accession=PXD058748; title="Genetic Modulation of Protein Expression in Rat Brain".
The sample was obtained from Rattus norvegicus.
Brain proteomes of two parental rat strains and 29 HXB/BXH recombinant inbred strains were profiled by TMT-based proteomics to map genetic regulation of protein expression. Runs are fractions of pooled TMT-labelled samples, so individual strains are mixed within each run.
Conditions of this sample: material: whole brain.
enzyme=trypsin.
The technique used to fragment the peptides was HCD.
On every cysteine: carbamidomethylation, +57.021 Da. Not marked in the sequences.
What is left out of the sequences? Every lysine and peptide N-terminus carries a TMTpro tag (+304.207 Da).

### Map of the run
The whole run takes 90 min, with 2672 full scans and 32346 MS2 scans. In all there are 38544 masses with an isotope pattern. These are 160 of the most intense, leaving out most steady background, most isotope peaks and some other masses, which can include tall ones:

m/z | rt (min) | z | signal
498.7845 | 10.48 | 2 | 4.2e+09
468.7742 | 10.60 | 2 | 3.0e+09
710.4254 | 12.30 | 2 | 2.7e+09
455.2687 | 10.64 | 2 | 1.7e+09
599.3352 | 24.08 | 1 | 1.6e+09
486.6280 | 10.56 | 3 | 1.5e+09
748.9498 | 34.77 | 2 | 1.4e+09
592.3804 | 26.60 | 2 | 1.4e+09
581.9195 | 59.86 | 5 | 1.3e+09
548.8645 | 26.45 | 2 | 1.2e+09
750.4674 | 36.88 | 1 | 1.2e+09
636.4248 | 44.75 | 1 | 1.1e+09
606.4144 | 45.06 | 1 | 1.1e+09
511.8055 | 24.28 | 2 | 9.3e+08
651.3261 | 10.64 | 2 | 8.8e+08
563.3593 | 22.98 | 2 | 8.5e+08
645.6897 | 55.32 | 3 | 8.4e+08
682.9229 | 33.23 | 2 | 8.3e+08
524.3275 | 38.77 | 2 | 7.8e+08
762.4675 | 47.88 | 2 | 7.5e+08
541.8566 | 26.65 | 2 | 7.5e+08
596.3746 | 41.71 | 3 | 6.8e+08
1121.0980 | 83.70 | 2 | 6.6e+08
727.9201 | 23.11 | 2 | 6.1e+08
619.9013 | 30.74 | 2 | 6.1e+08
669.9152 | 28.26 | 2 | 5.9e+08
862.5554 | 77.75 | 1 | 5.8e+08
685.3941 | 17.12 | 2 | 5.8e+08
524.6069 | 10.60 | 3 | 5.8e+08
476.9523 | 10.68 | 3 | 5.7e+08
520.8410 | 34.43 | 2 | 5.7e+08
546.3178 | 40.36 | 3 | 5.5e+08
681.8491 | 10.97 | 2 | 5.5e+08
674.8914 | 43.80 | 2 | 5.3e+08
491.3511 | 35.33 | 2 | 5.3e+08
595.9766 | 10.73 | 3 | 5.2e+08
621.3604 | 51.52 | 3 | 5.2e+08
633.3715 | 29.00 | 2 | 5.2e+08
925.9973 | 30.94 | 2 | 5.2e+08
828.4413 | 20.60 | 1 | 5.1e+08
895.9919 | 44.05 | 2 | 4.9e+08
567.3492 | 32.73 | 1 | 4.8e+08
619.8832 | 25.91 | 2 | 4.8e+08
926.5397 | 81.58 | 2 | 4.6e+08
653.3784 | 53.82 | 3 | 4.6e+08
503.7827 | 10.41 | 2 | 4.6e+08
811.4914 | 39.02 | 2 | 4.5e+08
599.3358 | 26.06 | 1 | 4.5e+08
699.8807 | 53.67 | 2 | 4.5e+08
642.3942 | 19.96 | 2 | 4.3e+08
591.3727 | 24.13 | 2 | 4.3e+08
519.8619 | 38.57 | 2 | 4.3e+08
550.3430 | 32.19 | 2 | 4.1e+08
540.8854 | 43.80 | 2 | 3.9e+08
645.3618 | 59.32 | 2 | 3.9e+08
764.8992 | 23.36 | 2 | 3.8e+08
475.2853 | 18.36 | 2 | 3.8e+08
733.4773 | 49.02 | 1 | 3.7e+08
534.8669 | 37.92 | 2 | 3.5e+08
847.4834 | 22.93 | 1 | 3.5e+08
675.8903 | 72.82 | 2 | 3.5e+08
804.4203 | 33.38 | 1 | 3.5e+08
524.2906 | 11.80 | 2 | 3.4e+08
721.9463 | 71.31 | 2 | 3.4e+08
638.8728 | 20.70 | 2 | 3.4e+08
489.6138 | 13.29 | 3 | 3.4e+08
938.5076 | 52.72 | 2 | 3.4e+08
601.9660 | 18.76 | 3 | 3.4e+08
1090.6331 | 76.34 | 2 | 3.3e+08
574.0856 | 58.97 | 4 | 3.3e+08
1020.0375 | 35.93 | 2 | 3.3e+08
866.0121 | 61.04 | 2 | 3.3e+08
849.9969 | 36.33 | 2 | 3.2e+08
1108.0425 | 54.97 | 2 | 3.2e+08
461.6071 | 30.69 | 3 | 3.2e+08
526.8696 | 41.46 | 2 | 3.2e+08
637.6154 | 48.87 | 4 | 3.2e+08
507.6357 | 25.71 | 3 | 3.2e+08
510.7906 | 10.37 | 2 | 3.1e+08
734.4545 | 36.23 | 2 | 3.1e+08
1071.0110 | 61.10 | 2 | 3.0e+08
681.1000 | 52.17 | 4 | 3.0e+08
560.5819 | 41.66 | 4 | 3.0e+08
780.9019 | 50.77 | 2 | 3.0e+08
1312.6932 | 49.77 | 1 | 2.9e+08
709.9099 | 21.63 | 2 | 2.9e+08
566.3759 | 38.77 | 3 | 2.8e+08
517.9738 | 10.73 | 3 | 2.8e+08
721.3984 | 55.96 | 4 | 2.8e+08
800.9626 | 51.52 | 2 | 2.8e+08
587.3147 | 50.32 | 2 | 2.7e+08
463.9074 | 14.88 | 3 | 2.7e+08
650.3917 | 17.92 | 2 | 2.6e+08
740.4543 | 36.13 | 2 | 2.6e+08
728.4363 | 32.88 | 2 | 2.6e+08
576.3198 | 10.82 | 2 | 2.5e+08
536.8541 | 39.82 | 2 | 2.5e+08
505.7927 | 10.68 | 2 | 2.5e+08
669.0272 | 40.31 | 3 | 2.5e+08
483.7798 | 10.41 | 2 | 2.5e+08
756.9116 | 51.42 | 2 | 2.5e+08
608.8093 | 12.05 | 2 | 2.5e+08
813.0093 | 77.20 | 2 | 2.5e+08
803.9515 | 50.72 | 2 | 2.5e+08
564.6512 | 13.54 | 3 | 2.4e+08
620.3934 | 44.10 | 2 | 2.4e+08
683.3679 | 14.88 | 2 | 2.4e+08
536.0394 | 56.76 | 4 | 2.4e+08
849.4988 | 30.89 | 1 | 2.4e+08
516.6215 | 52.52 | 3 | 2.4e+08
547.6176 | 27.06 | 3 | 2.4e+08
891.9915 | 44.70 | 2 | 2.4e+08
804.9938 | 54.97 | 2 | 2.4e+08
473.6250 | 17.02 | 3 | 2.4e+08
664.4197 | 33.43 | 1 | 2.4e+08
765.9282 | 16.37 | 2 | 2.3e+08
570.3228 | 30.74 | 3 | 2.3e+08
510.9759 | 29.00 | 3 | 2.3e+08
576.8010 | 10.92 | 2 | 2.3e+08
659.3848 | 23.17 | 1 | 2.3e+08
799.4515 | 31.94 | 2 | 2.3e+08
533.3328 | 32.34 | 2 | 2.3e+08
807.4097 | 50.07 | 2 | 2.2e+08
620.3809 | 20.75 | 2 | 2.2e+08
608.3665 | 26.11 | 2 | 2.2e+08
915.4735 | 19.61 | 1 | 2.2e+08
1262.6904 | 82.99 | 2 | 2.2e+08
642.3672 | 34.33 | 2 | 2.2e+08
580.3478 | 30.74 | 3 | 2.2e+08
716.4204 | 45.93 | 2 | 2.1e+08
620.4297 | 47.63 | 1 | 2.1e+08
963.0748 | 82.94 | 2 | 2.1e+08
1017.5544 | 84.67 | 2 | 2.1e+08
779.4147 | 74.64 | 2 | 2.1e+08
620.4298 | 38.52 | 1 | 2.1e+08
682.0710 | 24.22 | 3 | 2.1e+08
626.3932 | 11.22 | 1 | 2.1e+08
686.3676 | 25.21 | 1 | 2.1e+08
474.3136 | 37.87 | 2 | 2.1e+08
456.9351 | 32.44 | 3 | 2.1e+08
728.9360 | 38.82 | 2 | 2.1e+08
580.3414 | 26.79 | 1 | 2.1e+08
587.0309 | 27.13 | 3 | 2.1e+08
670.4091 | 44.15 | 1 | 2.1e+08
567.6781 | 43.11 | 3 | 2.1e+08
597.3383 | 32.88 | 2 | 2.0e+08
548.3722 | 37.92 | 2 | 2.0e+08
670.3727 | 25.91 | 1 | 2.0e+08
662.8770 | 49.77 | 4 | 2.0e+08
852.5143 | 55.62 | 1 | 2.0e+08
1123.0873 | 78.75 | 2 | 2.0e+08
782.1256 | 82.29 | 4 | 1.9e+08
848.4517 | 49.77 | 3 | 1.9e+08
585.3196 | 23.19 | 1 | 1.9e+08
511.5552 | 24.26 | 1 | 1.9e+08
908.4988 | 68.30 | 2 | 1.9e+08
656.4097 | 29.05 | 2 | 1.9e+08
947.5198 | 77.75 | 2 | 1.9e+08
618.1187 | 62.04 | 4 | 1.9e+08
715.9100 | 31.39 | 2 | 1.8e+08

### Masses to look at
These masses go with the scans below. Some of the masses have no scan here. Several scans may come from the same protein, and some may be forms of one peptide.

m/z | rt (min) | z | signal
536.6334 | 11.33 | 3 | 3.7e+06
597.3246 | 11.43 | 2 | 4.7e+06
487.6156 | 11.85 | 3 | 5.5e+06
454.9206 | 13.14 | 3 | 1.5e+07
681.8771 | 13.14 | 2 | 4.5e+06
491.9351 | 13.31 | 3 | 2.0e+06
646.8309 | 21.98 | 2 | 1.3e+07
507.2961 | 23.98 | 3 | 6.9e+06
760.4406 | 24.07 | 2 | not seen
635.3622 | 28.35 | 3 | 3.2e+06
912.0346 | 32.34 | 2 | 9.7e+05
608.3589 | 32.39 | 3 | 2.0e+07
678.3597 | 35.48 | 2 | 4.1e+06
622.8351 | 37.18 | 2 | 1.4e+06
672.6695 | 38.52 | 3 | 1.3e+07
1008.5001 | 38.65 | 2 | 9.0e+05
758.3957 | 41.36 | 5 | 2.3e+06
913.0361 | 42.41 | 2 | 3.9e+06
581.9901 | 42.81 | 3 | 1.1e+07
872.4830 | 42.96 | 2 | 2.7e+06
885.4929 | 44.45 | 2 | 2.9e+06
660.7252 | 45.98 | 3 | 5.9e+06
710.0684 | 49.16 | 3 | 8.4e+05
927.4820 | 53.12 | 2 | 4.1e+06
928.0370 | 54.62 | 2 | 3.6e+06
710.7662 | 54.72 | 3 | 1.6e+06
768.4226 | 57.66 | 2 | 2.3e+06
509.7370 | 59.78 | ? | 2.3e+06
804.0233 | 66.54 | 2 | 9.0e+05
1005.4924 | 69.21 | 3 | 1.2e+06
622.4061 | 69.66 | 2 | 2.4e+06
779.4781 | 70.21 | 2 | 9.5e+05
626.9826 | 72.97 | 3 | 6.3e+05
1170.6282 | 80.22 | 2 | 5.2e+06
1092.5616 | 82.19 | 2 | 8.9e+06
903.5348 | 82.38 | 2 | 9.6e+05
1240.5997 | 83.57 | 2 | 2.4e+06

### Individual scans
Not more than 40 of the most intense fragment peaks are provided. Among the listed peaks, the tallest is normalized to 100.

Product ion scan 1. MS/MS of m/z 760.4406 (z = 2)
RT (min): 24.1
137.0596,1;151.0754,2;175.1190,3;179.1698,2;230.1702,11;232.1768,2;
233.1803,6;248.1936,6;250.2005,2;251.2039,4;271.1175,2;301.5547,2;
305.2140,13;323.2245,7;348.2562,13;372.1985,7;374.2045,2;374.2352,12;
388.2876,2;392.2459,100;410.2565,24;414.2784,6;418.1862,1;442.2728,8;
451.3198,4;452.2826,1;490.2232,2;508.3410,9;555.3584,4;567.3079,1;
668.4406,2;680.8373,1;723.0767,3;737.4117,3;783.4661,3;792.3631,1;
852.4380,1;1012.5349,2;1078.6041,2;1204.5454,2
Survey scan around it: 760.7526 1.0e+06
Matches:
* HLLDNDGK (99%)
Protein: Calpastatin (Cast, P27321)
Peak annotations: 305.21 is intact tag, 414.28 is a1, 442.27 is b1, 451.32 is y1, 508.34 is y2, 555.36 is b2, 668.44 is b3, 737.41 is y4, 783.47 is b4, 852.44 is y5, 1012.53 is b6, 1078.60 is y7

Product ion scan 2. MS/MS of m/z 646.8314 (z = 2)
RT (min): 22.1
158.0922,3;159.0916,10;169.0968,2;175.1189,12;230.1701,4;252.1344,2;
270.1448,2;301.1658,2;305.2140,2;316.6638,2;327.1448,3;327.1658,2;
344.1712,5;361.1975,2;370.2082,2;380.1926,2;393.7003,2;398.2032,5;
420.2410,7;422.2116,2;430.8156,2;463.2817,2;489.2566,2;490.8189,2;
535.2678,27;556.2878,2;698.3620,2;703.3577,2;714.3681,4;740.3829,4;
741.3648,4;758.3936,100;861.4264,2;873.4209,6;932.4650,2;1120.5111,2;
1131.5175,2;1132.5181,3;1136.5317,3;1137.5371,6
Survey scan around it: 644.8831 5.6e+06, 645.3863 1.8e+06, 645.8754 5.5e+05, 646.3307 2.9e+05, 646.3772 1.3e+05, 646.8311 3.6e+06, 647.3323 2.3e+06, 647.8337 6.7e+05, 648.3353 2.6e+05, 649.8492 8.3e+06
Matches:
* DDPATGAWR (99%)
Protein: Cadherin-13 (Cdh13, F1M7X3)
Peak annotations: 158.09 is y1-17, 159.09 is imm W, 169.10 is internal PA, 175.12 is y1, 252.13 is internal PAT-18, 270.14 is internal PAT, 305.21 is intact tag, 327.17 is internal PATG, 344.17 is y2-17, 361.20 is y2, 398.20 is internal PATGA, 420.24 is b1, 489.26 is y4, 535.27 is b2, 703.36 is b4, 740.38 is y7-18, 741.36 is y7-17, 758.39 is y7, 861.43 is b6, 873.42 is y8, 932.47 is b7

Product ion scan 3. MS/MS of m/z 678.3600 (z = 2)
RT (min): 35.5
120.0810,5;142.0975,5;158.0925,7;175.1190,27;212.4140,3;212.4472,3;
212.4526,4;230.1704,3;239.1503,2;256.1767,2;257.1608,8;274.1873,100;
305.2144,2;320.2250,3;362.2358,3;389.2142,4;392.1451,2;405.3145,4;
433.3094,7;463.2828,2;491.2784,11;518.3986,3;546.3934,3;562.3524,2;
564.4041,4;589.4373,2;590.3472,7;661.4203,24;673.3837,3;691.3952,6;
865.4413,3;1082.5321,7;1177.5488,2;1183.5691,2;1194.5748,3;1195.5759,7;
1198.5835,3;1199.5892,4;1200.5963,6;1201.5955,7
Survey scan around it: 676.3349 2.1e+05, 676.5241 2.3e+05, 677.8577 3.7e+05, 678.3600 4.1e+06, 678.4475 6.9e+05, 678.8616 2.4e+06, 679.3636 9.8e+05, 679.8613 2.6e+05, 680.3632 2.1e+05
Matches:
* GEVTFEDVR (99%)
Protein: Electrogenic aspartate/glutamate antiporter SLC25A13, mitochondrial (Slc25a13, F1LZW6)
Peak annotations: 120.08 is imm F, 158.09 is y1-17, 175.12 is y1, 256.18 is y2-18, 257.16 is y2-17, 274.19 is y2, 305.21 is intact tag, 362.24 is b1, 389.21 is y3, 392.15 is internal FED, 463.28 is a2, 491.28 is b2, 562.35 is a3, 590.35 is b3, 673.38 is b4-18, 691.40 is b4, 865.44 is y7, 1082.53 is b7

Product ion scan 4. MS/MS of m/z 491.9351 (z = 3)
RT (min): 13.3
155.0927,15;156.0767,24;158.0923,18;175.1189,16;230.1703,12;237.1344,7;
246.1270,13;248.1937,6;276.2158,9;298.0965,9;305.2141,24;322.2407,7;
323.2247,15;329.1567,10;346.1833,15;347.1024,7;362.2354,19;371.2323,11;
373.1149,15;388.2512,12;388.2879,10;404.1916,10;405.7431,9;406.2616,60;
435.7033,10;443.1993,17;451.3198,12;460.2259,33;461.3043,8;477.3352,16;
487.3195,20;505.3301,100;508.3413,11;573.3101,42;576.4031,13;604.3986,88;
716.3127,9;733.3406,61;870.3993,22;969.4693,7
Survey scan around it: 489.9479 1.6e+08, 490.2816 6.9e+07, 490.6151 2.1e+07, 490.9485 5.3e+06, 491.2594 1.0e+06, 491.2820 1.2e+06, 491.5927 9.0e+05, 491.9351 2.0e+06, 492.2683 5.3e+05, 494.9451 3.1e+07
Matches:
* TVVHCLNGGGR (99%)
Protein: protein-tyrosine-phosphatase (Ptprt, A0ABK0M3K7)
Peak annotations: 158.09 is y1-17, 175.12 is y1, 237.13 is internal VH, 298.10 is internal HC, 305.21 is intact tag, 329.16 is y4-17, 346.18 is y4, 371.23 is b4^2+, 406.26 is b1, 435.70 is y8^2+, 443.20 is y5-17, 460.23 is y5, 477.34 is a2, 487.32 is b2-18, 505.33 is b2, 573.31 is y6, 576.40 is a3, 604.40 is b3, 716.31 is y7-17, 733.34 is y7, 870.40 is y8, 969.47 is y9

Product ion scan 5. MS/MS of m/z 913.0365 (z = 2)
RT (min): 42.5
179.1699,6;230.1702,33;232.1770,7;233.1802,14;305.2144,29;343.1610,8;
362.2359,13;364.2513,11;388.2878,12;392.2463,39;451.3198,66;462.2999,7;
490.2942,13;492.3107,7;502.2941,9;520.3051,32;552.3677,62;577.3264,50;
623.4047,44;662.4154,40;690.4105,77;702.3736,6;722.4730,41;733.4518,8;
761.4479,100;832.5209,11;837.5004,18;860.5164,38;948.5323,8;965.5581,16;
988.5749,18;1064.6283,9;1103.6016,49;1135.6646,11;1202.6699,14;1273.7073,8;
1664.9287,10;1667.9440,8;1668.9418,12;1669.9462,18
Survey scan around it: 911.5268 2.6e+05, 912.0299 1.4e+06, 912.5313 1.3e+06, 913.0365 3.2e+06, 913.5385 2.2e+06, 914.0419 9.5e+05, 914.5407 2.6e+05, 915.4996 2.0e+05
Matches:
* SQGLAVQDVATK (99%)
Protein: AarF domain containing kinase 5 (Adck5, G3V9I7)
Peak annotations: 305.21 is intact tag, 343.16 is internal VQD, 364.25 is a1, 392.25 is b1, 451.32 is y1, 492.31 is a2, 502.29 is b2-18, 520.31 is b2, 552.37 is y2, 577.33 is b3, 623.40 is y3, 662.42 is a4, 690.41 is b4, 722.47 is y4, 733.45 is a5, 761.45 is b5, 832.52 is a6, 837.50 is y5, 860.52 is b6, 948.53 is y6-17, 965.56 is y6, 988.57 is b7, 1064.63 is y7, 1103.60 is b8, 1135.66 is y8, 1202.67 is b9, 1273.71 is b10

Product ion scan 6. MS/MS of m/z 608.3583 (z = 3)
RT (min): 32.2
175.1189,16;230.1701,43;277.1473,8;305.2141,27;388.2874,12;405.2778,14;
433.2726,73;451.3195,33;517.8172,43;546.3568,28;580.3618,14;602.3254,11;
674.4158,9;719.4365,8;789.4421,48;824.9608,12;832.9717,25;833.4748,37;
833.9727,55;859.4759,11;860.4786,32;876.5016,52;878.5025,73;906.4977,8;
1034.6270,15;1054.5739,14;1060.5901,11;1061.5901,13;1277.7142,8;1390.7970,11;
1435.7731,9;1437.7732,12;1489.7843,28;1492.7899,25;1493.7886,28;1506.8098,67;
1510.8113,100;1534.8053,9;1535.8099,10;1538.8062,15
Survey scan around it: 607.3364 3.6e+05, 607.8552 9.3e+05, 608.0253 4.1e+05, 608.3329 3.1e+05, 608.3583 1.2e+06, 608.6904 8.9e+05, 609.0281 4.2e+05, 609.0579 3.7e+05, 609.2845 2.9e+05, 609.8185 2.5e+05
Matches:
* QIQDAINREK (99%)
Protein: ATP synthase peripheral stalk subunit b, mitochondrial (Atp5pb, P19511)
Peak annotations: 305.21 is intact tag, 405.28 is a1, 433.27 is b1, 451.32 is y1, 517.82 is y6^2+, 546.36 is b2, 580.36 is y2, 674.42 is b3, 719.44 is y3-17, 789.44 is b4, 833.47 is y4-17, 860.48 is b5, 1034.63 is y6, 1277.71 is y8, 1390.80 is y9

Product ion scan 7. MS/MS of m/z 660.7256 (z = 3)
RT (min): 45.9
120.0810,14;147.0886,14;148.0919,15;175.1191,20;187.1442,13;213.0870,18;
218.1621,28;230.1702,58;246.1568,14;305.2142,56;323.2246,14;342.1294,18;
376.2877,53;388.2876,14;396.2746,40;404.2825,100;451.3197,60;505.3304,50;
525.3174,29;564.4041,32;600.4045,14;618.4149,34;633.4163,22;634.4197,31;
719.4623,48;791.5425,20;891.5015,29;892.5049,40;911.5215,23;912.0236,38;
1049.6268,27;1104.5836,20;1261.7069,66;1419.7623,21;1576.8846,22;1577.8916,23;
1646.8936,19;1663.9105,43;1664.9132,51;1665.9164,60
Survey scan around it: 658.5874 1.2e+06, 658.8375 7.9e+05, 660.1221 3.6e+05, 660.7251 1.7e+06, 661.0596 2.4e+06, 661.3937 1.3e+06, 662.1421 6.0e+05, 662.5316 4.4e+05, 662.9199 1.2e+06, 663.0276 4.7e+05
Matches:
* VTLTPDEEARLK (99%)
Protein: L-lactate dehydrogenase A chain (Ldha, P04642)
Peak annotations: 213.09 is internal PD, 305.21 is intact tag, 342.13 is internal PDE, 376.29 is a1, 396.27 is y4^2+, 404.28 is b1, 451.32 is y1, 505.33 is b2, 525.32 is y6^2+, 564.40 is y2, 600.40 is b3-18, 618.41 is b3, 719.46 is b4, 791.54 is y4, 1049.63 is y6, 1261.71 is y8, 1576.88 is y11, 1577.89 is y11 13C

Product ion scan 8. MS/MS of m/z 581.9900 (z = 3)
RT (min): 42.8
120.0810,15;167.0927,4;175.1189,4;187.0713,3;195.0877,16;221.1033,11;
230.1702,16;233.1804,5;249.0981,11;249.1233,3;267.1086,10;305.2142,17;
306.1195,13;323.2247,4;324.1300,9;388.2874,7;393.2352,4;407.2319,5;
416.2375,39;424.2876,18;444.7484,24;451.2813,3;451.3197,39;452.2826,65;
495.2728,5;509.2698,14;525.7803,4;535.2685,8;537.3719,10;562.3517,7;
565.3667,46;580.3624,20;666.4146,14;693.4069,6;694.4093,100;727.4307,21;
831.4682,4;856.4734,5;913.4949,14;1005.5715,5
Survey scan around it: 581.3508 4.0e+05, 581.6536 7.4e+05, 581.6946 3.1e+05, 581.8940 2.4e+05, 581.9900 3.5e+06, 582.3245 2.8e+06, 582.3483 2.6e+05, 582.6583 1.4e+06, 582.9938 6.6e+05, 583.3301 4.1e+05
Matches:
* FIEHGEFEK (99%)
Protein: Protein PALS1 (Pals1, B4F7E7)
Peak annotations: 120.08 is imm F, 167.09 is internal HG-28, 187.07 is internal GE, 195.09 is internal HG, 249.10 is internal EH-18, 267.11 is internal EH, 305.21 is intact tag, 306.12 is internal EHG-18, 324.13 is internal EHG, 407.23 is b4-18^2+, 416.24 is b4^2+, 424.29 is a1, 444.75 is b5^2+, 451.32 is y1, 452.28 is b1, 509.27 is b6^2+, 525.78 is y6^2+, 537.37 is a2, 562.35 is y2-18, 565.37 is b2, 580.36 is y2, 666.41 is a3, 694.41 is b3, 727.43 is y3, 831.47 is b4, 856.47 is y4, 913.49 is y5

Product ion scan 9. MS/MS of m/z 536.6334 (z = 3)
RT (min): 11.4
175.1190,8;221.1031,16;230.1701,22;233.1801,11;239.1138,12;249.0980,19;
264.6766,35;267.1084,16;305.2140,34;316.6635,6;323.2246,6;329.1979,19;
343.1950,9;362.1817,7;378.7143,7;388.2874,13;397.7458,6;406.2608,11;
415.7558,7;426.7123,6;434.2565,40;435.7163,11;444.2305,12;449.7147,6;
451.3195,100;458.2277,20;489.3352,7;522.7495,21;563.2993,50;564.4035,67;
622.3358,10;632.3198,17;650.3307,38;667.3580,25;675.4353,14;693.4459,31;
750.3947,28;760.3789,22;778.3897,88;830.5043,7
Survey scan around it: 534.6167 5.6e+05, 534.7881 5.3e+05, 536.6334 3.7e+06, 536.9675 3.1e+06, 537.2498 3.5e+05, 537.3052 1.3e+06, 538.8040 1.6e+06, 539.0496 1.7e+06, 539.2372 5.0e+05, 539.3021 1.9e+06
Matches:
* EESQHEIK (99%)
Protein: Liprin-alpha-4 (Ppfia4, Q91Z80)
Peak annotations: 239.11 is internal HE-28, 249.10 is internal HE-18, 267.11 is internal HE, 305.21 is intact tag, 406.26 is a1, 415.76 is y4^2+, 434.26 is b1, 449.71 is b5-17^2+, 451.32 is y1, 458.23 is b5^2+, 522.75 is b6^2+, 563.30 is b2, 564.40 is y2, 622.34 is a3, 632.32 is b3-18, 650.33 is b3, 675.44 is y3-18, 693.45 is y3, 750.39 is a4, 760.38 is b4-18, 778.39 is b4, 830.50 is y4

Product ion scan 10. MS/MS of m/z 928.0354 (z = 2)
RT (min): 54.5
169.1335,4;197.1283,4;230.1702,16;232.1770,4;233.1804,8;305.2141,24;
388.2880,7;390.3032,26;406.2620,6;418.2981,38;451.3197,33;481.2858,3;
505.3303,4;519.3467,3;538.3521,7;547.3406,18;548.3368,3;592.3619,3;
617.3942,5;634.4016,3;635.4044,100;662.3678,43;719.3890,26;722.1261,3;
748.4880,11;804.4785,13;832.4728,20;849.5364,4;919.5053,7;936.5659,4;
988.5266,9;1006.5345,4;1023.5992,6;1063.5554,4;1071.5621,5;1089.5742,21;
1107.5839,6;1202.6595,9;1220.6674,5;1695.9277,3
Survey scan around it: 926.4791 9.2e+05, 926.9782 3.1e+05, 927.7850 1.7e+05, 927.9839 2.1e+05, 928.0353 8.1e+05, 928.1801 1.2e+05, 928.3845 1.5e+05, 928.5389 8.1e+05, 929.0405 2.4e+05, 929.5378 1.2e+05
Matches:
* IEDGISSTLPSK (99%)
Protein: Leucine zipper protein 1 (Luzp1, Q9ESV1)
Peak annotations: 305.21 is intact tag, 390.30 is a1, 418.30 is b1, 451.32 is y1, 519.35 is a2, 538.35 is y2, 547.34 is b2, 617.39 is y3-18, 635.40 is y3, 662.37 is b3, 719.39 is b4, 748.49 is y4, 804.48 is a5, 832.47 is b5, 849.54 is y5, 919.51 is b6, 936.57 is y6, 988.53 is b7-18, 1006.53 is b7, 1023.60 is y7, 1089.57 is b8-18, 1107.58 is b8, 1202.66 is b9-18, 1220.67 is b9

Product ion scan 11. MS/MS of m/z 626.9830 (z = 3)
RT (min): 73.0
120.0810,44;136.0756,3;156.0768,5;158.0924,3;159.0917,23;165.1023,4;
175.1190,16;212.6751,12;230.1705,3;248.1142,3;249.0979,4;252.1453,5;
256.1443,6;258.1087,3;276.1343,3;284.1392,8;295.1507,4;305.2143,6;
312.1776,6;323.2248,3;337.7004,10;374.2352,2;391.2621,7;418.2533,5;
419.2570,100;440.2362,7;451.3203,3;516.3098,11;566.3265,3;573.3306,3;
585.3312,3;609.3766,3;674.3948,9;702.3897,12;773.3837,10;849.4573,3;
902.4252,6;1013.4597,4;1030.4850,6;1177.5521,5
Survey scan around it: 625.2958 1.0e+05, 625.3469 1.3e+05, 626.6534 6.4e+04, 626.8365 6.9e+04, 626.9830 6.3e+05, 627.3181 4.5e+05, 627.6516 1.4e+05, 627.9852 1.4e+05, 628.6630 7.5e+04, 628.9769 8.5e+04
Matches:
* NPWFQEFWQHR (99%)
Protein: Metabotropic glutamate receptor 5 (Grm5, P31424)
Peak annotations: 120.08 is imm F, 158.09 is y1-17, 159.09 is imm W, 175.12 is y1, 256.14 is internal PW-28, 258.11 is internal QE, 276.13 is internal FQ, 284.14 is internal PW, 295.15 is y2-17, 305.21 is intact tag, 312.18 is y2, 391.26 is a1, 419.26 is b1, 440.24 is y3, 516.31 is b2, 674.39 is a3, 702.39 is b3, 773.38 is y5, 849.46 is b4, 902.43 is y6, 1013.46 is y7-17, 1030.49 is y7, 1177.55 is y8

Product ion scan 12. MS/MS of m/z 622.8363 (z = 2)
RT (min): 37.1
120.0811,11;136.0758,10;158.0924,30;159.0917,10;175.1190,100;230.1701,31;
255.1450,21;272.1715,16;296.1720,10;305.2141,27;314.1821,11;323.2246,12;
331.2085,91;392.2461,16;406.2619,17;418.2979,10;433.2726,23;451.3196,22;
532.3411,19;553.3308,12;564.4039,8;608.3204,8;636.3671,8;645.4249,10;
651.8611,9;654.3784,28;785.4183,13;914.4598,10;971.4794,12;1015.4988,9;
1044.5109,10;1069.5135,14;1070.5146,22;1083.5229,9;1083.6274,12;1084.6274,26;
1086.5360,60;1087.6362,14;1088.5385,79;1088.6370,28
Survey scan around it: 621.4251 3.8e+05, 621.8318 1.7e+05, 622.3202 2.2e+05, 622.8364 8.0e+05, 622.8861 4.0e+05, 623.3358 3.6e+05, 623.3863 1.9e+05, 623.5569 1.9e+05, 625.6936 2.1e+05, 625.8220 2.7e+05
Matches:
* TFTMEGVR (99%)
Protein: Kinesin-like protein (Kif3a, A0A8I6AP89)
Peak annotations: 120.08 is imm F, 158.09 is y1-17, 175.12 is y1, 305.21 is intact tag, 314.18 is y3-17, 331.21 is y3, 406.26 is b1, 553.33 is b2, 636.37 is b3-18, 654.38 is b3, 785.42 is b4, 914.46 is b5, 971.48 is b6

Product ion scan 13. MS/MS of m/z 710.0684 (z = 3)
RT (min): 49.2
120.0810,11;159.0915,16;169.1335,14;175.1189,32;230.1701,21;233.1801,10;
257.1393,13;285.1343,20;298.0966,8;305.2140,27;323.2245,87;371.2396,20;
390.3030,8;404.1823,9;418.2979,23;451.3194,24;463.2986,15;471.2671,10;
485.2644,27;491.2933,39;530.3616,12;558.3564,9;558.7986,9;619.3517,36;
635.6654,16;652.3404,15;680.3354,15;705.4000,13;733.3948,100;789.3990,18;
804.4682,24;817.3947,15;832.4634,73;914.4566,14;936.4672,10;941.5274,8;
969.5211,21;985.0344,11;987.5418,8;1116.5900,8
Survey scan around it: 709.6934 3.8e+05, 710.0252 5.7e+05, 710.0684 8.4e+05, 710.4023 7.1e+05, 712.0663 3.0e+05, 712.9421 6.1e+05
Matches:
* LPLEVTTRPSTEEPVR (75%)
* another sequence or form (25%)
Protein: MORC family CW-type zinc finger 2 (Morc2, A0A0G2JWF7), if the peptide is right
Peak annotations: 175.12 is y1, 305.21 is intact tag, 371.24 is y3, 390.30 is a1, 418.30 is b1, 914.46 is y8

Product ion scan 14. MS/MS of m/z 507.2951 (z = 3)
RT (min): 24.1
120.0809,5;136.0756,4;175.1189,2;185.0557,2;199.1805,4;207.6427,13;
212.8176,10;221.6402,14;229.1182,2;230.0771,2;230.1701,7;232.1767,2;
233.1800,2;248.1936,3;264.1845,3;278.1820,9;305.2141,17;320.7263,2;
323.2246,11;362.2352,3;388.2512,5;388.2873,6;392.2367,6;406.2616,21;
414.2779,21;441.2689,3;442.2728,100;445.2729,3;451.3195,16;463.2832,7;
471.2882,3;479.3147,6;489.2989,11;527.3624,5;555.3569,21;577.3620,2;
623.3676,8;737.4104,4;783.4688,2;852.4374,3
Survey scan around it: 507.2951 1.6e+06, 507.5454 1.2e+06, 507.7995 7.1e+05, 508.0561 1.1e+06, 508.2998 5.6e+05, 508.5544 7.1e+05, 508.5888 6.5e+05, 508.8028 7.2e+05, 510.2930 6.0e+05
The same neutral mass as scan 1, at another charge and at about the same time. Recurring here: that scan's b1, b2, b4, y1, y4 and y5.
Matches:
* HLLDNDGK (99%)
Protein: Calpastatin (Cast, P27321)
Peak annotations: 221.64 is b1^2+, 229.12 is internal LD, 230.08 is internal DN, 278.18 is b2^2+, 305.21 is intact tag, 392.24 is b4^2+, 414.28 is a1, 442.27 is b1, 451.32 is y1, 527.36 is a2, 555.36 is b2, 623.37 is y3, 737.41 is y4, 783.47 is b4, 852.44 is y5

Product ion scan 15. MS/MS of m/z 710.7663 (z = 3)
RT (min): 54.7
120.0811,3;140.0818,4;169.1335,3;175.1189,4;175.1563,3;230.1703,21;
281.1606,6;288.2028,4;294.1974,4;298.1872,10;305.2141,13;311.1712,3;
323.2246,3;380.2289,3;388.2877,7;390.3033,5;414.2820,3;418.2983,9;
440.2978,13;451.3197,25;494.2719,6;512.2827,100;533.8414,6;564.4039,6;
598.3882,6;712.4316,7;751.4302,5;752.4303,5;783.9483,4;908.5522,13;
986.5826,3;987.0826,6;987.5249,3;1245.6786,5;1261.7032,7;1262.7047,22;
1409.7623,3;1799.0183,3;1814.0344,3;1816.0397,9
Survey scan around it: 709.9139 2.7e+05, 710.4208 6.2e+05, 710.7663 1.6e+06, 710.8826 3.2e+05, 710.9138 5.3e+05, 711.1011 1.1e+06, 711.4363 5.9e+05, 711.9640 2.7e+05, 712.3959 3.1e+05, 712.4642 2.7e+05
Matches:
* IKSEIEEELK (90%)
Protein: Bcl2-like 13 (Bcl2l13, A0A8I6ABQ2)
Peak annotations: 305.21 is intact tag, 390.30 is a1, 418.30 is b1, 451.32 is y1, 533.84 is b4^2+, 564.40 is y2, 783.95 is b8^2+

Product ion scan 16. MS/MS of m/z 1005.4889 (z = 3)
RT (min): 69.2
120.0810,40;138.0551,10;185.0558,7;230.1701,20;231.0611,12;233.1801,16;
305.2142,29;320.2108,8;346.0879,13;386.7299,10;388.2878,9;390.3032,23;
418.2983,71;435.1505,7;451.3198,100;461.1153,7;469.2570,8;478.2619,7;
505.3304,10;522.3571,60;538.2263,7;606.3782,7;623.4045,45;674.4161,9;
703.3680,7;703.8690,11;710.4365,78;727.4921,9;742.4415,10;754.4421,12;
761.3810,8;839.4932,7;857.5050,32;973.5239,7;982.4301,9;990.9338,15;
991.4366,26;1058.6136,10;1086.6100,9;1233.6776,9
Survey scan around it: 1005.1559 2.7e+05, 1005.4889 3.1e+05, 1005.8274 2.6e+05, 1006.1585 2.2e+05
Matches:
* LSM(+15.99)PSGGSLFGDDDDDDLFSTAK (90%)
Protein: WASH complex subunit 2 (Washc2, Q80X08)
Peak annotations: 120.08 is imm F, 231.06 is internal DD, 305.21 is intact tag, 346.09 is internal DDD, 390.30 is a1, 418.30 is b1, 435.15 is internal FGDD, 451.32 is y1, 461.12 is internal DDDD, 505.33 is b2, 522.36 is y2, 606.38 is y3-17, 623.40 is y3, 710.44 is y4, 839.49 is y5-18, 857.51 is y5, 973.52 is b8-64, 1086.61 is b9-64, 1233.68 is b10-64

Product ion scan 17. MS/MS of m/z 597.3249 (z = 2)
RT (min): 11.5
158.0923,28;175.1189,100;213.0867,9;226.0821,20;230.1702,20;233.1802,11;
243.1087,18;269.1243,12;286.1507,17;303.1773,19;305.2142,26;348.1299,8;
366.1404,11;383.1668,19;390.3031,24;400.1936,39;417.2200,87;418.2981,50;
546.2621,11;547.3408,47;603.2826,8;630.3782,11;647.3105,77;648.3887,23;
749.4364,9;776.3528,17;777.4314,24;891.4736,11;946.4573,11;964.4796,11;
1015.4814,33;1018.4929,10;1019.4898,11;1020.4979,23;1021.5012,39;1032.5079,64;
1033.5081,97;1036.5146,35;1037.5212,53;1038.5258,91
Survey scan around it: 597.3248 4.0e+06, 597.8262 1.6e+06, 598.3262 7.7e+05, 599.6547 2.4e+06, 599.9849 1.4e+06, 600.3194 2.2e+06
Matches:
* LETENQR (99%)
Protein: Adenylate cyclase type 8 (Adcy8, P40146)
Peak annotations: 158.09 is y1-17, 175.12 is y1, 243.11 is internal NQ, 286.15 is y2-17, 303.18 is y2, 305.21 is intact tag, 390.30 is a1, 400.19 is y3-17, 417.22 is y3, 418.30 is b1, 546.26 is y4, 547.34 is b2, 630.38 is b3-18, 647.31 is y5, 648.39 is b3, 749.44 is a4, 776.35 is y6, 777.43 is b4, 891.47 is b5

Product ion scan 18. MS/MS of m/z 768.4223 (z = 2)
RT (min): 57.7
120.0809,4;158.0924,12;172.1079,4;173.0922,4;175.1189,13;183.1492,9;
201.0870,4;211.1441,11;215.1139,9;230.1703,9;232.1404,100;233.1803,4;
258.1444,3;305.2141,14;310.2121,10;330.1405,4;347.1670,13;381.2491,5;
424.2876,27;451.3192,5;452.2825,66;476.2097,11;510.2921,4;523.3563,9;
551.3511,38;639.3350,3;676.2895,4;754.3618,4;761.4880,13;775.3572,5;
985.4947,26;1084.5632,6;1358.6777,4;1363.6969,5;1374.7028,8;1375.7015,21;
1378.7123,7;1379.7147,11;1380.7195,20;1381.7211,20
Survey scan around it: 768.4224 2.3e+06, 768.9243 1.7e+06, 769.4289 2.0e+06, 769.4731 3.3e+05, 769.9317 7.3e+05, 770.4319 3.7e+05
Matches:
* FVPIVAEEDGR (99%)
Protein: ATP-sensitive inward rectifier potassium channel 11 (Kcnj11, P70673)
Peak annotations: 120.08 is imm F, 158.09 is y1-17, 173.09 is internal AE-28, 175.12 is y1, 183.15 is internal PI-28, 201.09 is internal AE, 211.14 is internal PI, 215.11 is y2-17, 232.14 is y2, 305.21 is intact tag, 310.21 is internal VPI, 330.14 is y3-17, 347.17 is y3, 381.25 is internal PIVA, 424.29 is a1, 452.28 is b1, 476.21 is y4, 510.29 is internal PIVAE, 523.36 is a2, 551.35 is b2, 639.34 is internal PIVAEE, 676.29 is y6, 761.49 is b4, 775.36 is y7, 985.49 is y9, 1084.56 is y10

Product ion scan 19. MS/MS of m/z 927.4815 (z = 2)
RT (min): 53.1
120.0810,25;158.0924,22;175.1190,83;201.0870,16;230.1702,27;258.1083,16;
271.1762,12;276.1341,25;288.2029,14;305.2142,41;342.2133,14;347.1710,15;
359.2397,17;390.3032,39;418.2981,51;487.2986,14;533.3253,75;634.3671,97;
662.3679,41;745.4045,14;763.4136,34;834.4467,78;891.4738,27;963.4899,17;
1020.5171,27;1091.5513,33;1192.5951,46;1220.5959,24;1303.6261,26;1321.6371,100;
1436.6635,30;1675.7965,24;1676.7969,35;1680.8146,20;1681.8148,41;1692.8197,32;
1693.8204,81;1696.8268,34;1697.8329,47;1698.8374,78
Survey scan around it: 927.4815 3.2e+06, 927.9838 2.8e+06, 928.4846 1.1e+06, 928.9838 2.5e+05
Matches:
* LDETQEAEFQALR (99%)
Protein: Isoform 2 of Serine/threonine-protein kinase TAO2 (Taok2, Q9JLS3-2) (or a close relative)
Peak annotations: 120.08 is imm F, 158.09 is y1-17, 175.12 is y1, 201.09 is internal EA, 258.11 is internal QE, 271.18 is y2-17, 276.13 is internal FQ, 288.20 is y2, 305.21 is intact tag, 342.21 is y3-17, 347.17 is internal FQA, 359.24 is y3, 390.30 is a1, 418.30 is b1, 487.30 is y4, 533.33 is b2, 634.37 is y5, 662.37 is b3, 745.40 is b4-18, 763.41 is b4, 834.45 is y7, 891.47 is b5, 963.49 is y8, 1020.52 is b6, 1091.55 is b7, 1192.60 is y10, 1220.60 is b8, 1303.63 is y11-18, 1321.64 is y11, 1436.66 is y12

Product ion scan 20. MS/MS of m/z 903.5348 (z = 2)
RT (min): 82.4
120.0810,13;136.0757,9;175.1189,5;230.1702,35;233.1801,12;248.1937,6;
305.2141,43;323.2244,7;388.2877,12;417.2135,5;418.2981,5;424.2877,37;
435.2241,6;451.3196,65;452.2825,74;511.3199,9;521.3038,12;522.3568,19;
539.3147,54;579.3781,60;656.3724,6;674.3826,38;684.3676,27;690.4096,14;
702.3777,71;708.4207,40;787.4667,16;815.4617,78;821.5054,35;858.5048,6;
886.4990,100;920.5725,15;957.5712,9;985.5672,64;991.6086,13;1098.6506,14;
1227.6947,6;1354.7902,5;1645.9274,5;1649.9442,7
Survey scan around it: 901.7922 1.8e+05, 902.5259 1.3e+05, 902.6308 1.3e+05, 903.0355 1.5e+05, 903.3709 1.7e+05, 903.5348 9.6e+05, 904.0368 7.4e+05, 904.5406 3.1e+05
Matches:
* FSYLAVIEGAK (99%)
Protein: Tyrosine-protein phosphatase non-receptor type 1 (Ptpn1, P20417)
Peak annotations: 120.08 is imm F, 136.08 is imm Y, 305.21 is intact tag, 424.29 is a1, 435.22 is internal SYLA, 451.32 is y1, 452.28 is b1, 511.32 is a2, 521.30 is b2-18, 522.36 is y2, 539.31 is b2, 579.38 is y3, 674.38 is a3, 684.37 is b3-18, 690.41 is y4-18, 702.38 is b3, 708.42 is y4, 787.47 is a4, 815.46 is b4, 821.51 is y5, 858.50 is a5, 886.50 is b5, 920.57 is y6, 957.57 is a6, 985.57 is b6, 991.61 is y7, 1098.65 is b7, 1227.69 is b8, 1354.79 is y10

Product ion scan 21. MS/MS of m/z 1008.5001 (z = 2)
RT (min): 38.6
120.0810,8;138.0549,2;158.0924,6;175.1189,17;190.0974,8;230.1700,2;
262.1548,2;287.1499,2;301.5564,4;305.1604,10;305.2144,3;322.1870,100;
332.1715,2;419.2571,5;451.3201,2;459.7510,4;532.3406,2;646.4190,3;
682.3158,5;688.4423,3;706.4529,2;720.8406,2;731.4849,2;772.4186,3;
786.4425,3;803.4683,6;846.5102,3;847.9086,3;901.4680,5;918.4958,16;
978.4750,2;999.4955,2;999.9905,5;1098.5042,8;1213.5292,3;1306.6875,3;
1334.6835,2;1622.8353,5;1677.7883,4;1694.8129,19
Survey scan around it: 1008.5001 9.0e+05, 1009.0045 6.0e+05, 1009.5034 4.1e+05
Matches:
* NLRDDISSETSGDFR (99%)
Protein: Annexin A3 (Anxa3, P14669)
Peak annotations: 120.08 is imm F, 158.09 is y1-17, 175.12 is y1, 305.16 is y2-17, 305.21 is intact tag, 322.19 is y2, 419.26 is b1, 532.34 is b2, 682.32 is y6, 688.44 is b3, 786.44 is b4-17, 803.47 is b4, 847.91 is b13^2+, 901.47 is b5-17, 918.50 is b5, 999.50 is precursor-18^2+, 999.99 is precursor-17^2+, 1098.50 is y10, 1213.53 is y11, 1306.69 is a9, 1334.68 is b9, 1677.79 is b13-17, 1694.81 is b13

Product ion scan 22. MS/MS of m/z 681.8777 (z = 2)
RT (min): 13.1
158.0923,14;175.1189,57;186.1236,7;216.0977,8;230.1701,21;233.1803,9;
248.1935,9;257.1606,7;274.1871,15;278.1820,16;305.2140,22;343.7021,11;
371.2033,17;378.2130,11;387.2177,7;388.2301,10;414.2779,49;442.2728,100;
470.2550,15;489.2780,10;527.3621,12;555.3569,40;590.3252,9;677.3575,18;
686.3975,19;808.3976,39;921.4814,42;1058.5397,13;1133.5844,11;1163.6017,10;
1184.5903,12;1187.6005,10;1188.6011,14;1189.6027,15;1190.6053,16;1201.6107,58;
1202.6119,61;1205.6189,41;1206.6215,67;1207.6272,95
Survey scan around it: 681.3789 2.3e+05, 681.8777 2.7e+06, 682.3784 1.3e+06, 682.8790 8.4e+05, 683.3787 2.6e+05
Matches:
* HIMSTTNVR (99%)
Protein: Vesicular glutamate transporter 1 (Slc17a7, Q62634)
Peak annotations: 158.09 is y1-17, 175.12 is y1, 216.10 is internal TN, 257.16 is y2-17, 274.19 is y2, 305.21 is intact tag, 371.20 is y3-17, 378.21 is b4-18^2+, 387.22 is b4^2+, 388.23 is y3, 414.28 is a1, 442.27 is b1, 489.28 is y4, 527.36 is a2, 555.36 is b2, 590.33 is y5, 677.36 is y6, 686.40 is b3, 808.40 is y7, 921.48 is y8

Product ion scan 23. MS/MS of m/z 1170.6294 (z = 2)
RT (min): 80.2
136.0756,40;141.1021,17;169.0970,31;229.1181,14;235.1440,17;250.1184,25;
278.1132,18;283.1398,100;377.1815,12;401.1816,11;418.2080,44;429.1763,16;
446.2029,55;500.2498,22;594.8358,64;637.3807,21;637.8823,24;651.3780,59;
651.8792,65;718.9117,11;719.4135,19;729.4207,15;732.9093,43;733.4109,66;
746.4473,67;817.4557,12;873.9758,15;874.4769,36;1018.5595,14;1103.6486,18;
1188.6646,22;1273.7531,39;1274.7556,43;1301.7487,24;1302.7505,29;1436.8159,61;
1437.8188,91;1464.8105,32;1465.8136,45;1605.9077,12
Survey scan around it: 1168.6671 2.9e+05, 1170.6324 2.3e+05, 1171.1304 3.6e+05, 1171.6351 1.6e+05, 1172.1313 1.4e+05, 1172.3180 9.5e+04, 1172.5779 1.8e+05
Matches:
* GRLDSGQLGLYPANYVEAI (90%)
Protein: Protein kinase C and casein kinase substrate in neurons protein 1 (Pacsin1, Q9Z0W5)
Peak annotations: 136.08 is imm Y, 283.14 is internal PAN, 377.18 is internal NYV, 446.20 is internal YPAN, 594.84 is b9^2+, 651.38 is b10^2+, 651.88 is b10^2+ 13C, 729.42 is b4-17, 732.91 is b11^2+, 733.41 is b11^2+ 13C, 746.45 is b4, 873.98 is b14^2+, 1018.56 is b7, 1188.66 is b9, 1273.75 is a10, 1274.76 is a10 13C, 1301.75 is b10, 1302.75 is b10 13C, 1436.82 is a11, 1437.82 is a11 13C, 1464.81 is b11, 1465.81 is b11 13C

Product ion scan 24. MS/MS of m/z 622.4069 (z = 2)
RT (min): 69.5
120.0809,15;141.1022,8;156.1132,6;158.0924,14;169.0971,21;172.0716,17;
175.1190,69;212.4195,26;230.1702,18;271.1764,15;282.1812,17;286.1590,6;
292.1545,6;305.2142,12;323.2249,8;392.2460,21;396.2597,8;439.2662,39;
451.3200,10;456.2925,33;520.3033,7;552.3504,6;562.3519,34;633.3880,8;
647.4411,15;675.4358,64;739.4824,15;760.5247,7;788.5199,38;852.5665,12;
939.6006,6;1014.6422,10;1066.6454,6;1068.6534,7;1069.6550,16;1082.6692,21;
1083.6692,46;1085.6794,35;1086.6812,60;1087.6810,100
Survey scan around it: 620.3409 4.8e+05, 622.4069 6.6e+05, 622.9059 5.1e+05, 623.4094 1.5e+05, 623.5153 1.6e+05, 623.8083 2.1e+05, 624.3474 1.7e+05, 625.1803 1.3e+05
Matches:
* SLGLLPALR (99%)
Protein: Phosphatidylinositol 4,5-bisphosphate 5-phosphatase A (Inpp5j, Q9JMC1)
Peak annotations: 141.10 is internal PA-28, 158.09 is y1-17, 169.10 is internal PA, 175.12 is y1, 271.18 is y2-17, 282.18 is internal LPA, 305.21 is intact tag, 392.25 is b1, 439.27 is y4-17, 456.29 is y4, 552.35 is y5-17, 562.35 is b3, 647.44 is a4, 675.44 is b4, 739.48 is y7, 760.52 is a5, 788.52 is b5, 852.57 is y8

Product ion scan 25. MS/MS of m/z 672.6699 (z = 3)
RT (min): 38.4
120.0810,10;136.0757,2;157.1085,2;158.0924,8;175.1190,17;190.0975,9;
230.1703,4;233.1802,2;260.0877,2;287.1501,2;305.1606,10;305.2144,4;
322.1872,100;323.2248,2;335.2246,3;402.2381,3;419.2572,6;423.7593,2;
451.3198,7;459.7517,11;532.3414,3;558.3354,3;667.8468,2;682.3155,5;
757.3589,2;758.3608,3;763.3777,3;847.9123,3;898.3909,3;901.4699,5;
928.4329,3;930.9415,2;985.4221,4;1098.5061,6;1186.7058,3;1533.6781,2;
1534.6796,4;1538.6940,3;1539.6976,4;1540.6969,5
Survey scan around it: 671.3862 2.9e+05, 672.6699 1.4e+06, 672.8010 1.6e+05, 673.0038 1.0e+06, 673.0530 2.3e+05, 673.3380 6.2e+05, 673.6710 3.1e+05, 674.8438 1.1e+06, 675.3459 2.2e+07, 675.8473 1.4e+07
Same neutral mass as scan 21, in a different charge state and at about the same time. The peaks in common include scan 21's b1, b2, b13^2+, y1, y2, y6 and y10.
Matches:
* NLRDDISSETSGDFR (99%)
Protein: Annexin A3 (Anxa3, P14669)
Peak annotations: 120.08 is imm F, 157.11 is y1-18, 158.09 is y1-17, 175.12 is y1, 260.09 is internal SGD, 305.16 is y2-17, 305.21 is intact tag, 322.19 is y2, 402.24 is b4^2+, 419.26 is b1, 459.75 is b5^2+, 532.34 is b2, 667.85 is b9^2+, 682.32 is y6, 847.91 is b13^2+, 898.39 is y8, 901.47 is b5-17, 985.42 is y9, 1098.51 is y10

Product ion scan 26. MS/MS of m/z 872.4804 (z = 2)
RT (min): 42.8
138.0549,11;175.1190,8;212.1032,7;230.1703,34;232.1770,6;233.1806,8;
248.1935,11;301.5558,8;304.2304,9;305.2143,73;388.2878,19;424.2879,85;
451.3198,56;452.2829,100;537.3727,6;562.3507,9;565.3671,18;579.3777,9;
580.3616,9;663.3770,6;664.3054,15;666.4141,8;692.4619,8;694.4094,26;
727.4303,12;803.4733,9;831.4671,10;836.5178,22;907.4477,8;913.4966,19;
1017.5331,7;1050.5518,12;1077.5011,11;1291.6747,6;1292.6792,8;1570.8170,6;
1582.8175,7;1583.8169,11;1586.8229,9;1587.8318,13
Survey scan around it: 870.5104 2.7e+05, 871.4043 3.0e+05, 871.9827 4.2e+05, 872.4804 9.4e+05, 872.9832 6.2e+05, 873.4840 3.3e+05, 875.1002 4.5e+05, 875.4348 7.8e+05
The same neutral mass as scan 8, at another charge and at about the same time. Recurring here: scan 8's b1, b2, b3, b4, y1, y2, y3 and y5.
Matches:
* FIEHGEFEK (99%)
Protein: Protein PALS1 (Pals1, B4F7E7)
Peak annotations: 305.21 is intact tag, 424.29 is a1, 451.32 is y1, 452.28 is b1, 537.37 is a2, 562.35 is y2-18, 565.37 is b2, 580.36 is y2, 666.41 is a3, 694.41 is b3, 727.43 is y3, 803.47 is a4, 831.47 is b4, 913.50 is y5, 1017.53 is b6, 1050.55 is y6, 1292.68 is y8

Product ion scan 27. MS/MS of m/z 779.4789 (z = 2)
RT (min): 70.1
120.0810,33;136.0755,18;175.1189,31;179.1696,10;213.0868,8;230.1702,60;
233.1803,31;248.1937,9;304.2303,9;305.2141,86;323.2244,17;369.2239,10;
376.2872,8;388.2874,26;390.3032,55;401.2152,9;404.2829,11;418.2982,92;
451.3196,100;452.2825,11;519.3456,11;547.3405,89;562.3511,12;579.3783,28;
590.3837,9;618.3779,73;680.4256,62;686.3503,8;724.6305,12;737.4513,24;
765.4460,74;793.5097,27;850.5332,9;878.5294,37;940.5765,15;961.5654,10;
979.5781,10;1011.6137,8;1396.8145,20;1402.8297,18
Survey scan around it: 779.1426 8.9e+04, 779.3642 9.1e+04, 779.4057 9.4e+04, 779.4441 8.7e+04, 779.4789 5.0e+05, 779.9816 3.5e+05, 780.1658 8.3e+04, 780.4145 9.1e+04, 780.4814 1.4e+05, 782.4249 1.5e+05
Matches:
* LEAFLTQK (99%)
Protein: Dual specificity mitogen-activated protein kinase kinase 1 (Map2k1, Q01986) (or a close relative)
Peak annotations: 120.08 is imm F, 305.21 is intact tag, 390.30 is a1, 418.30 is b1, 451.32 is y1, 519.35 is a2, 547.34 is b2, 562.35 is y2-17, 579.38 is y2, 590.38 is a3, 618.38 is b3, 680.43 is y3, 737.45 is a4, 765.45 is b4, 793.51 is y4, 850.53 is a5, 878.53 is b5, 940.58 is y5, 961.57 is b6-18, 979.58 is b6, 1011.61 is y6

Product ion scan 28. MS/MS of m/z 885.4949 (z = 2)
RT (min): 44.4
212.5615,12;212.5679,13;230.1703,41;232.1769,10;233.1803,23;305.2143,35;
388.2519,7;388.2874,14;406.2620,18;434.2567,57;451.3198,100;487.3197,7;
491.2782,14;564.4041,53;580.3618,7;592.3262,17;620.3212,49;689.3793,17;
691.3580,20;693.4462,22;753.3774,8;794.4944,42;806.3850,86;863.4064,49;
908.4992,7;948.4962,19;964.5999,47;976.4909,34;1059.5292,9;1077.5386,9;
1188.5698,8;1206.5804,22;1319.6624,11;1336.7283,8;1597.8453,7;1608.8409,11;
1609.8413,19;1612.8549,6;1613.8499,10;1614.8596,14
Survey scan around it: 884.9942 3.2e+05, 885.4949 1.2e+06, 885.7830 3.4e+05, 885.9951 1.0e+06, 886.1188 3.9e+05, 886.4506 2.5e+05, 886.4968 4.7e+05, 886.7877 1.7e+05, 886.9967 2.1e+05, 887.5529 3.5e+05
Matches:
* EGEADGITELK (99%)
Protein: Zinc phosphodiesterase ELAC protein 1 (Elac1, D3ZB91)
Peak annotations: 305.21 is intact tag, 406.26 is a1, 434.26 is b1, 451.32 is y1, 491.28 is b2, 564.40 is y2, 592.33 is a3, 620.32 is b3, 691.36 is b4, 693.45 is y3, 794.49 is y4, 806.39 is b5, 863.41 is b6, 948.50 is a7, 964.60 is y6, 976.49 is b7, 1059.53 is b8-18, 1077.54 is b8, 1188.57 is b9-18, 1206.58 is b9, 1319.66 is b10, 1336.73 is y10

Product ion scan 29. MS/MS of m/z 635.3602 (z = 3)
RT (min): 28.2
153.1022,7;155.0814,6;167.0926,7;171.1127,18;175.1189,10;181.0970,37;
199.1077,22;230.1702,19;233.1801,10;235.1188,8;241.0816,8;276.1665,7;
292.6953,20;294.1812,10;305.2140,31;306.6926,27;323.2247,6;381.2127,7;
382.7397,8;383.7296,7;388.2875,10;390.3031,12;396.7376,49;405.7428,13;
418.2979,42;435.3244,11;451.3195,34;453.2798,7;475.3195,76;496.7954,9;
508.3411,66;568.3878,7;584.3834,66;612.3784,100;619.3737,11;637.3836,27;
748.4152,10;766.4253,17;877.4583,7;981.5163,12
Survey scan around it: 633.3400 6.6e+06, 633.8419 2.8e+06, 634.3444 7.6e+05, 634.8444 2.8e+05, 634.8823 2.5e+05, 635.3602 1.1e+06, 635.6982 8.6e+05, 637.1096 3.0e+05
Matches:
* LGHPTLSQEEGK (99%)
Protein: Liprin-alpha-4 (Ppfia4, Q91Z80)
Peak annotations: 171.11 is internal PT-28, 181.10 is internal PT-18, 199.11 is internal PT, 235.12 is internal HP, 305.21 is intact tag, 306.69 is b3^2+, 390.30 is a1, 396.74 is b5-18^2+, 405.74 is b5^2+, 418.30 is b1, 451.32 is y1, 453.28 is b6-18^2+, 475.32 is b2, 496.80 is b7-18^2+, 508.34 is y2, 584.38 is a3, 612.38 is b3, 619.37 is y3-18, 637.38 is y3, 748.42 is y4-18, 766.43 is y4, 877.46 is y5-17, 981.52 is y6

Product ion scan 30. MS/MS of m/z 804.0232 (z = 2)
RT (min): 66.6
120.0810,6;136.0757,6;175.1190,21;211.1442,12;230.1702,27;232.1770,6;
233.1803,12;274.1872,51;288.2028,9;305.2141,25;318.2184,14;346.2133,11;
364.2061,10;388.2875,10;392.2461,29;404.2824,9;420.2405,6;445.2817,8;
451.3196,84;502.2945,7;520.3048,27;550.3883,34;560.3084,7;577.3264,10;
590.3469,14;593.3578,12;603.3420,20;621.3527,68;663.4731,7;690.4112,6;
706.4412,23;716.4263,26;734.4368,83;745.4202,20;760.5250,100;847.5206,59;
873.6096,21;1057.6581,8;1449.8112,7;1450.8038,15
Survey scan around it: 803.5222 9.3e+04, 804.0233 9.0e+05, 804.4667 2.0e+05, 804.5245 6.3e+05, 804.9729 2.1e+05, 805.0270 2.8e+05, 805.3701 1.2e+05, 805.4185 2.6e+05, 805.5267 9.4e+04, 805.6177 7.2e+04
Matches:
* SQTILPLVK (99%)
Protein: Protein phosphatase 4, regulatory subunit 4 (Ppp4r4, A0A8I6ADF5)
Peak annotations: 211.14 is internal LP, 305.21 is intact tag, 392.25 is b1, 451.32 is y1, 502.29 is b2-18, 520.30 is b2, 550.39 is y2, 593.36 is a3, 603.34 is b3-18, 621.35 is b3, 663.47 is y3, 706.44 is a4, 716.43 is b4-18, 734.44 is b4, 760.53 is y4, 847.52 is b5, 873.61 is y5, 1057.66 is b7

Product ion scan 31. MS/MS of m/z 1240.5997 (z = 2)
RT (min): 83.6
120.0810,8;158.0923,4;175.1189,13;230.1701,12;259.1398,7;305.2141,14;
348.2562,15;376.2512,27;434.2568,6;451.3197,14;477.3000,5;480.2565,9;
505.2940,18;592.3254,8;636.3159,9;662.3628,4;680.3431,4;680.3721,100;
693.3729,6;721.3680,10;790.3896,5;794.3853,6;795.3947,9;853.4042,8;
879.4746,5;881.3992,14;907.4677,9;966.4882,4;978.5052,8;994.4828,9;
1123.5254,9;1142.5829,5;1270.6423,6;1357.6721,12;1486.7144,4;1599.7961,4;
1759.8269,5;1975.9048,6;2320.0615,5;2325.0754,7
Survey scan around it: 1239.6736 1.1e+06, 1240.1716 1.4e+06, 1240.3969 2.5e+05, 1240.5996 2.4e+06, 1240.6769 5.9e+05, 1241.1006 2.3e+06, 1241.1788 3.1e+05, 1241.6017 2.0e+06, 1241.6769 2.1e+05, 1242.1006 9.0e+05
Matches:
* AESECLESGASFLDSLGFTR (99%)
Protein: Rho GTPase activating protein 32 (Arhgap32, A0ABK0LN08)
Peak annotations: 120.08 is imm F, 158.09 is y1-17, 175.12 is y1, 259.14 is y2-17, 305.21 is intact tag, 348.26 is a1, 376.25 is b1, 477.30 is a2, 480.26 is y4, 505.29 is b2, 592.33 is b3, 662.36 is y6-18, 680.37 is y6, 693.37 is a4, 721.37 is b4, 795.39 is y7, 853.40 is a5, 881.40 is b5, 966.49 is a6, 994.48 is b6, 1123.53 is b7, 1142.58 is y10, 1270.64 is y12, 1357.67 is y13, 1486.71 is y14, 1599.80 is y15, 1759.83 is y16, 1975.90 is y18
Likely interfering peptide: ESDTGLAPPALWDLAADK/2 at m/z 1239.67, with 451.32 is y1, 636.32 is b3, 794.39 is b5, 907.47 is b6, 978.51 is b7

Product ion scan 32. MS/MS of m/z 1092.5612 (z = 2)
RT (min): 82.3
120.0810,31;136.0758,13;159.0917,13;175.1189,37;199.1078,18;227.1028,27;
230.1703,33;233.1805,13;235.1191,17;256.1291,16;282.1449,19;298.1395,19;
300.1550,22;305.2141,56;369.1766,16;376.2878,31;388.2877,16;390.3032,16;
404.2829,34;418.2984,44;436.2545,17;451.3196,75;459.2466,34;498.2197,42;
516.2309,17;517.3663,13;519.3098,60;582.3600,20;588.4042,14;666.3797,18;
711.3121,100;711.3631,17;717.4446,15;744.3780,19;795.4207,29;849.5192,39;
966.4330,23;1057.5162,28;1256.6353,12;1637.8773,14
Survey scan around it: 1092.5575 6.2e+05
Matches:
* VDFEFDYDGPLMK (99%)
Protein: 4-aminobutyrate aminotransferase, mitochondrial (Abat, P50554)
Peak annotations: 120.08 is imm F, 136.08 is imm Y, 305.21 is intact tag, 376.29 is a1, 404.28 is b1, 451.32 is y1, 519.31 is b2, 582.36 is y2, 666.38 is b3, 795.42 is b4, 849.52 is y5, 1057.52 is b6

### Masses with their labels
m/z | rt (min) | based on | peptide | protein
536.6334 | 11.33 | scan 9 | EESQHEIK | Ppfia4
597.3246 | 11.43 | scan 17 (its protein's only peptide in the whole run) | LETENQR | Adcy8 (rests on one peptide)
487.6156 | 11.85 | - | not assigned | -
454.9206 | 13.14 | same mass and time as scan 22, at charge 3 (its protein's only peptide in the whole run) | HIMSTTNVR | Slc17a7 (rests on one peptide)
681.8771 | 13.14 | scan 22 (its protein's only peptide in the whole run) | HIMSTTNVR | Slc17a7 (rests on one peptide)
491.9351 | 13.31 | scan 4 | TVVHCLNGGGR | Ptprt
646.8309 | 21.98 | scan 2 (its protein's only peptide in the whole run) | DDPATGAWR | Cdh13 (rests on one peptide)
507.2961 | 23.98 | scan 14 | HLLDNDGK | Cast
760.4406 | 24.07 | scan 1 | HLLDNDGK | Cast
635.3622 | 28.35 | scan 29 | LGHPTLSQEEGK | Ppfia4
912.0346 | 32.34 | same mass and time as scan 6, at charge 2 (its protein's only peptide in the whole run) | QIQDAINREK | Atp5pb (rests on one peptide)
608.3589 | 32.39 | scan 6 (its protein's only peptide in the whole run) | QIQDAINREK | Atp5pb (rests on one peptide)
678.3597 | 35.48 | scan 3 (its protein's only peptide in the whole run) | GEVTFEDVR | Slc25a13 (rests on one peptide)
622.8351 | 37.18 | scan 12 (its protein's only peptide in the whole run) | TFTMEGVR | Kif3a (rests on one peptide)
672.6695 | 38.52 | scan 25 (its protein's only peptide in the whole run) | NLRDDISSETSGDFR | Anxa3 (rests on one peptide)
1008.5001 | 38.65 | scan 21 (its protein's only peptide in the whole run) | NLRDDISSETSGDFR | Anxa3 (rests on one peptide)
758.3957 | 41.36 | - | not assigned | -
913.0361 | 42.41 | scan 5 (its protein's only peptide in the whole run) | SQGLAVQDVATK | Adck5 (rests on one peptide)
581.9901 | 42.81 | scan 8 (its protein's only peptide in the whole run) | FIEHGEFEK | Pals1 (rests on one peptide)
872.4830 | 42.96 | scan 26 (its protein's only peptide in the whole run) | FIEHGEFEK | Pals1 (rests on one peptide)
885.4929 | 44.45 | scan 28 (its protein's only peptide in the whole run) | EGEADGITELK | Elac1 (rests on one peptide)
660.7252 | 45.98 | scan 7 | VTLTPDEEARLK | Ldha
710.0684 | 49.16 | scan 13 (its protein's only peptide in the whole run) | LPLEVTTRPSTEEPVR (uncertain) | Morc2, if the peptide is right (rests on one peptide)
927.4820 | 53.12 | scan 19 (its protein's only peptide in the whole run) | LDETQEAEFQALR | Taok2 (or a close relative) (rests on one peptide)
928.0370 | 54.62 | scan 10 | IEDGISSTLPSK | Luzp1
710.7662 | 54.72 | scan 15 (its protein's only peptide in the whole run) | IKSEIEEELK | Bcl2l13 (rests on one peptide)
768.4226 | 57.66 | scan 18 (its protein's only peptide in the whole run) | FVPIVAEEDGR | Kcnj11 (rests on one peptide)
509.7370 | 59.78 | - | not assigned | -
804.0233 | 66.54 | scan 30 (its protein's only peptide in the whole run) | SQTILPLVK | Ppp4r4 (rests on one peptide)
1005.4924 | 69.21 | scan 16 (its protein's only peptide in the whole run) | LSM(+15.99)PSGGSLFGDDDDDDLFSTAK | Washc2 (rests on one peptide)
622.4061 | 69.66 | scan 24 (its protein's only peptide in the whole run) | SLGLLPALR | Inpp5j (rests on one peptide)
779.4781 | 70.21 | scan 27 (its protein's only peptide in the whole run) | LEAFLTQK | Map2k1 (or a close relative) (rests on one peptide)
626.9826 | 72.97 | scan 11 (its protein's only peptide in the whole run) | NPWFQEFWQHR | Grm5 (rests on one peptide)
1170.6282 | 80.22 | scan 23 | GRLDSGQLGLYPANYVEAI | Pacsin1
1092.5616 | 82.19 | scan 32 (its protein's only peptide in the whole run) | VDFEFDYDGPLMK | Abat (rests on one peptide)
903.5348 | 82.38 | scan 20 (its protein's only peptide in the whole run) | FSYLAVIEGAK | Ptpn1 (rests on one peptide)
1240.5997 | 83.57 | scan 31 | AESECLESGASFLDSLGFTR | Arhgap32

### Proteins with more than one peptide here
- Scans 9 and 29: 2 peptides of Liprin-alpha-4 (Ppfia4, Q91Z80). These scans cover residues 573-584 and 879-886 of its 1043 residues.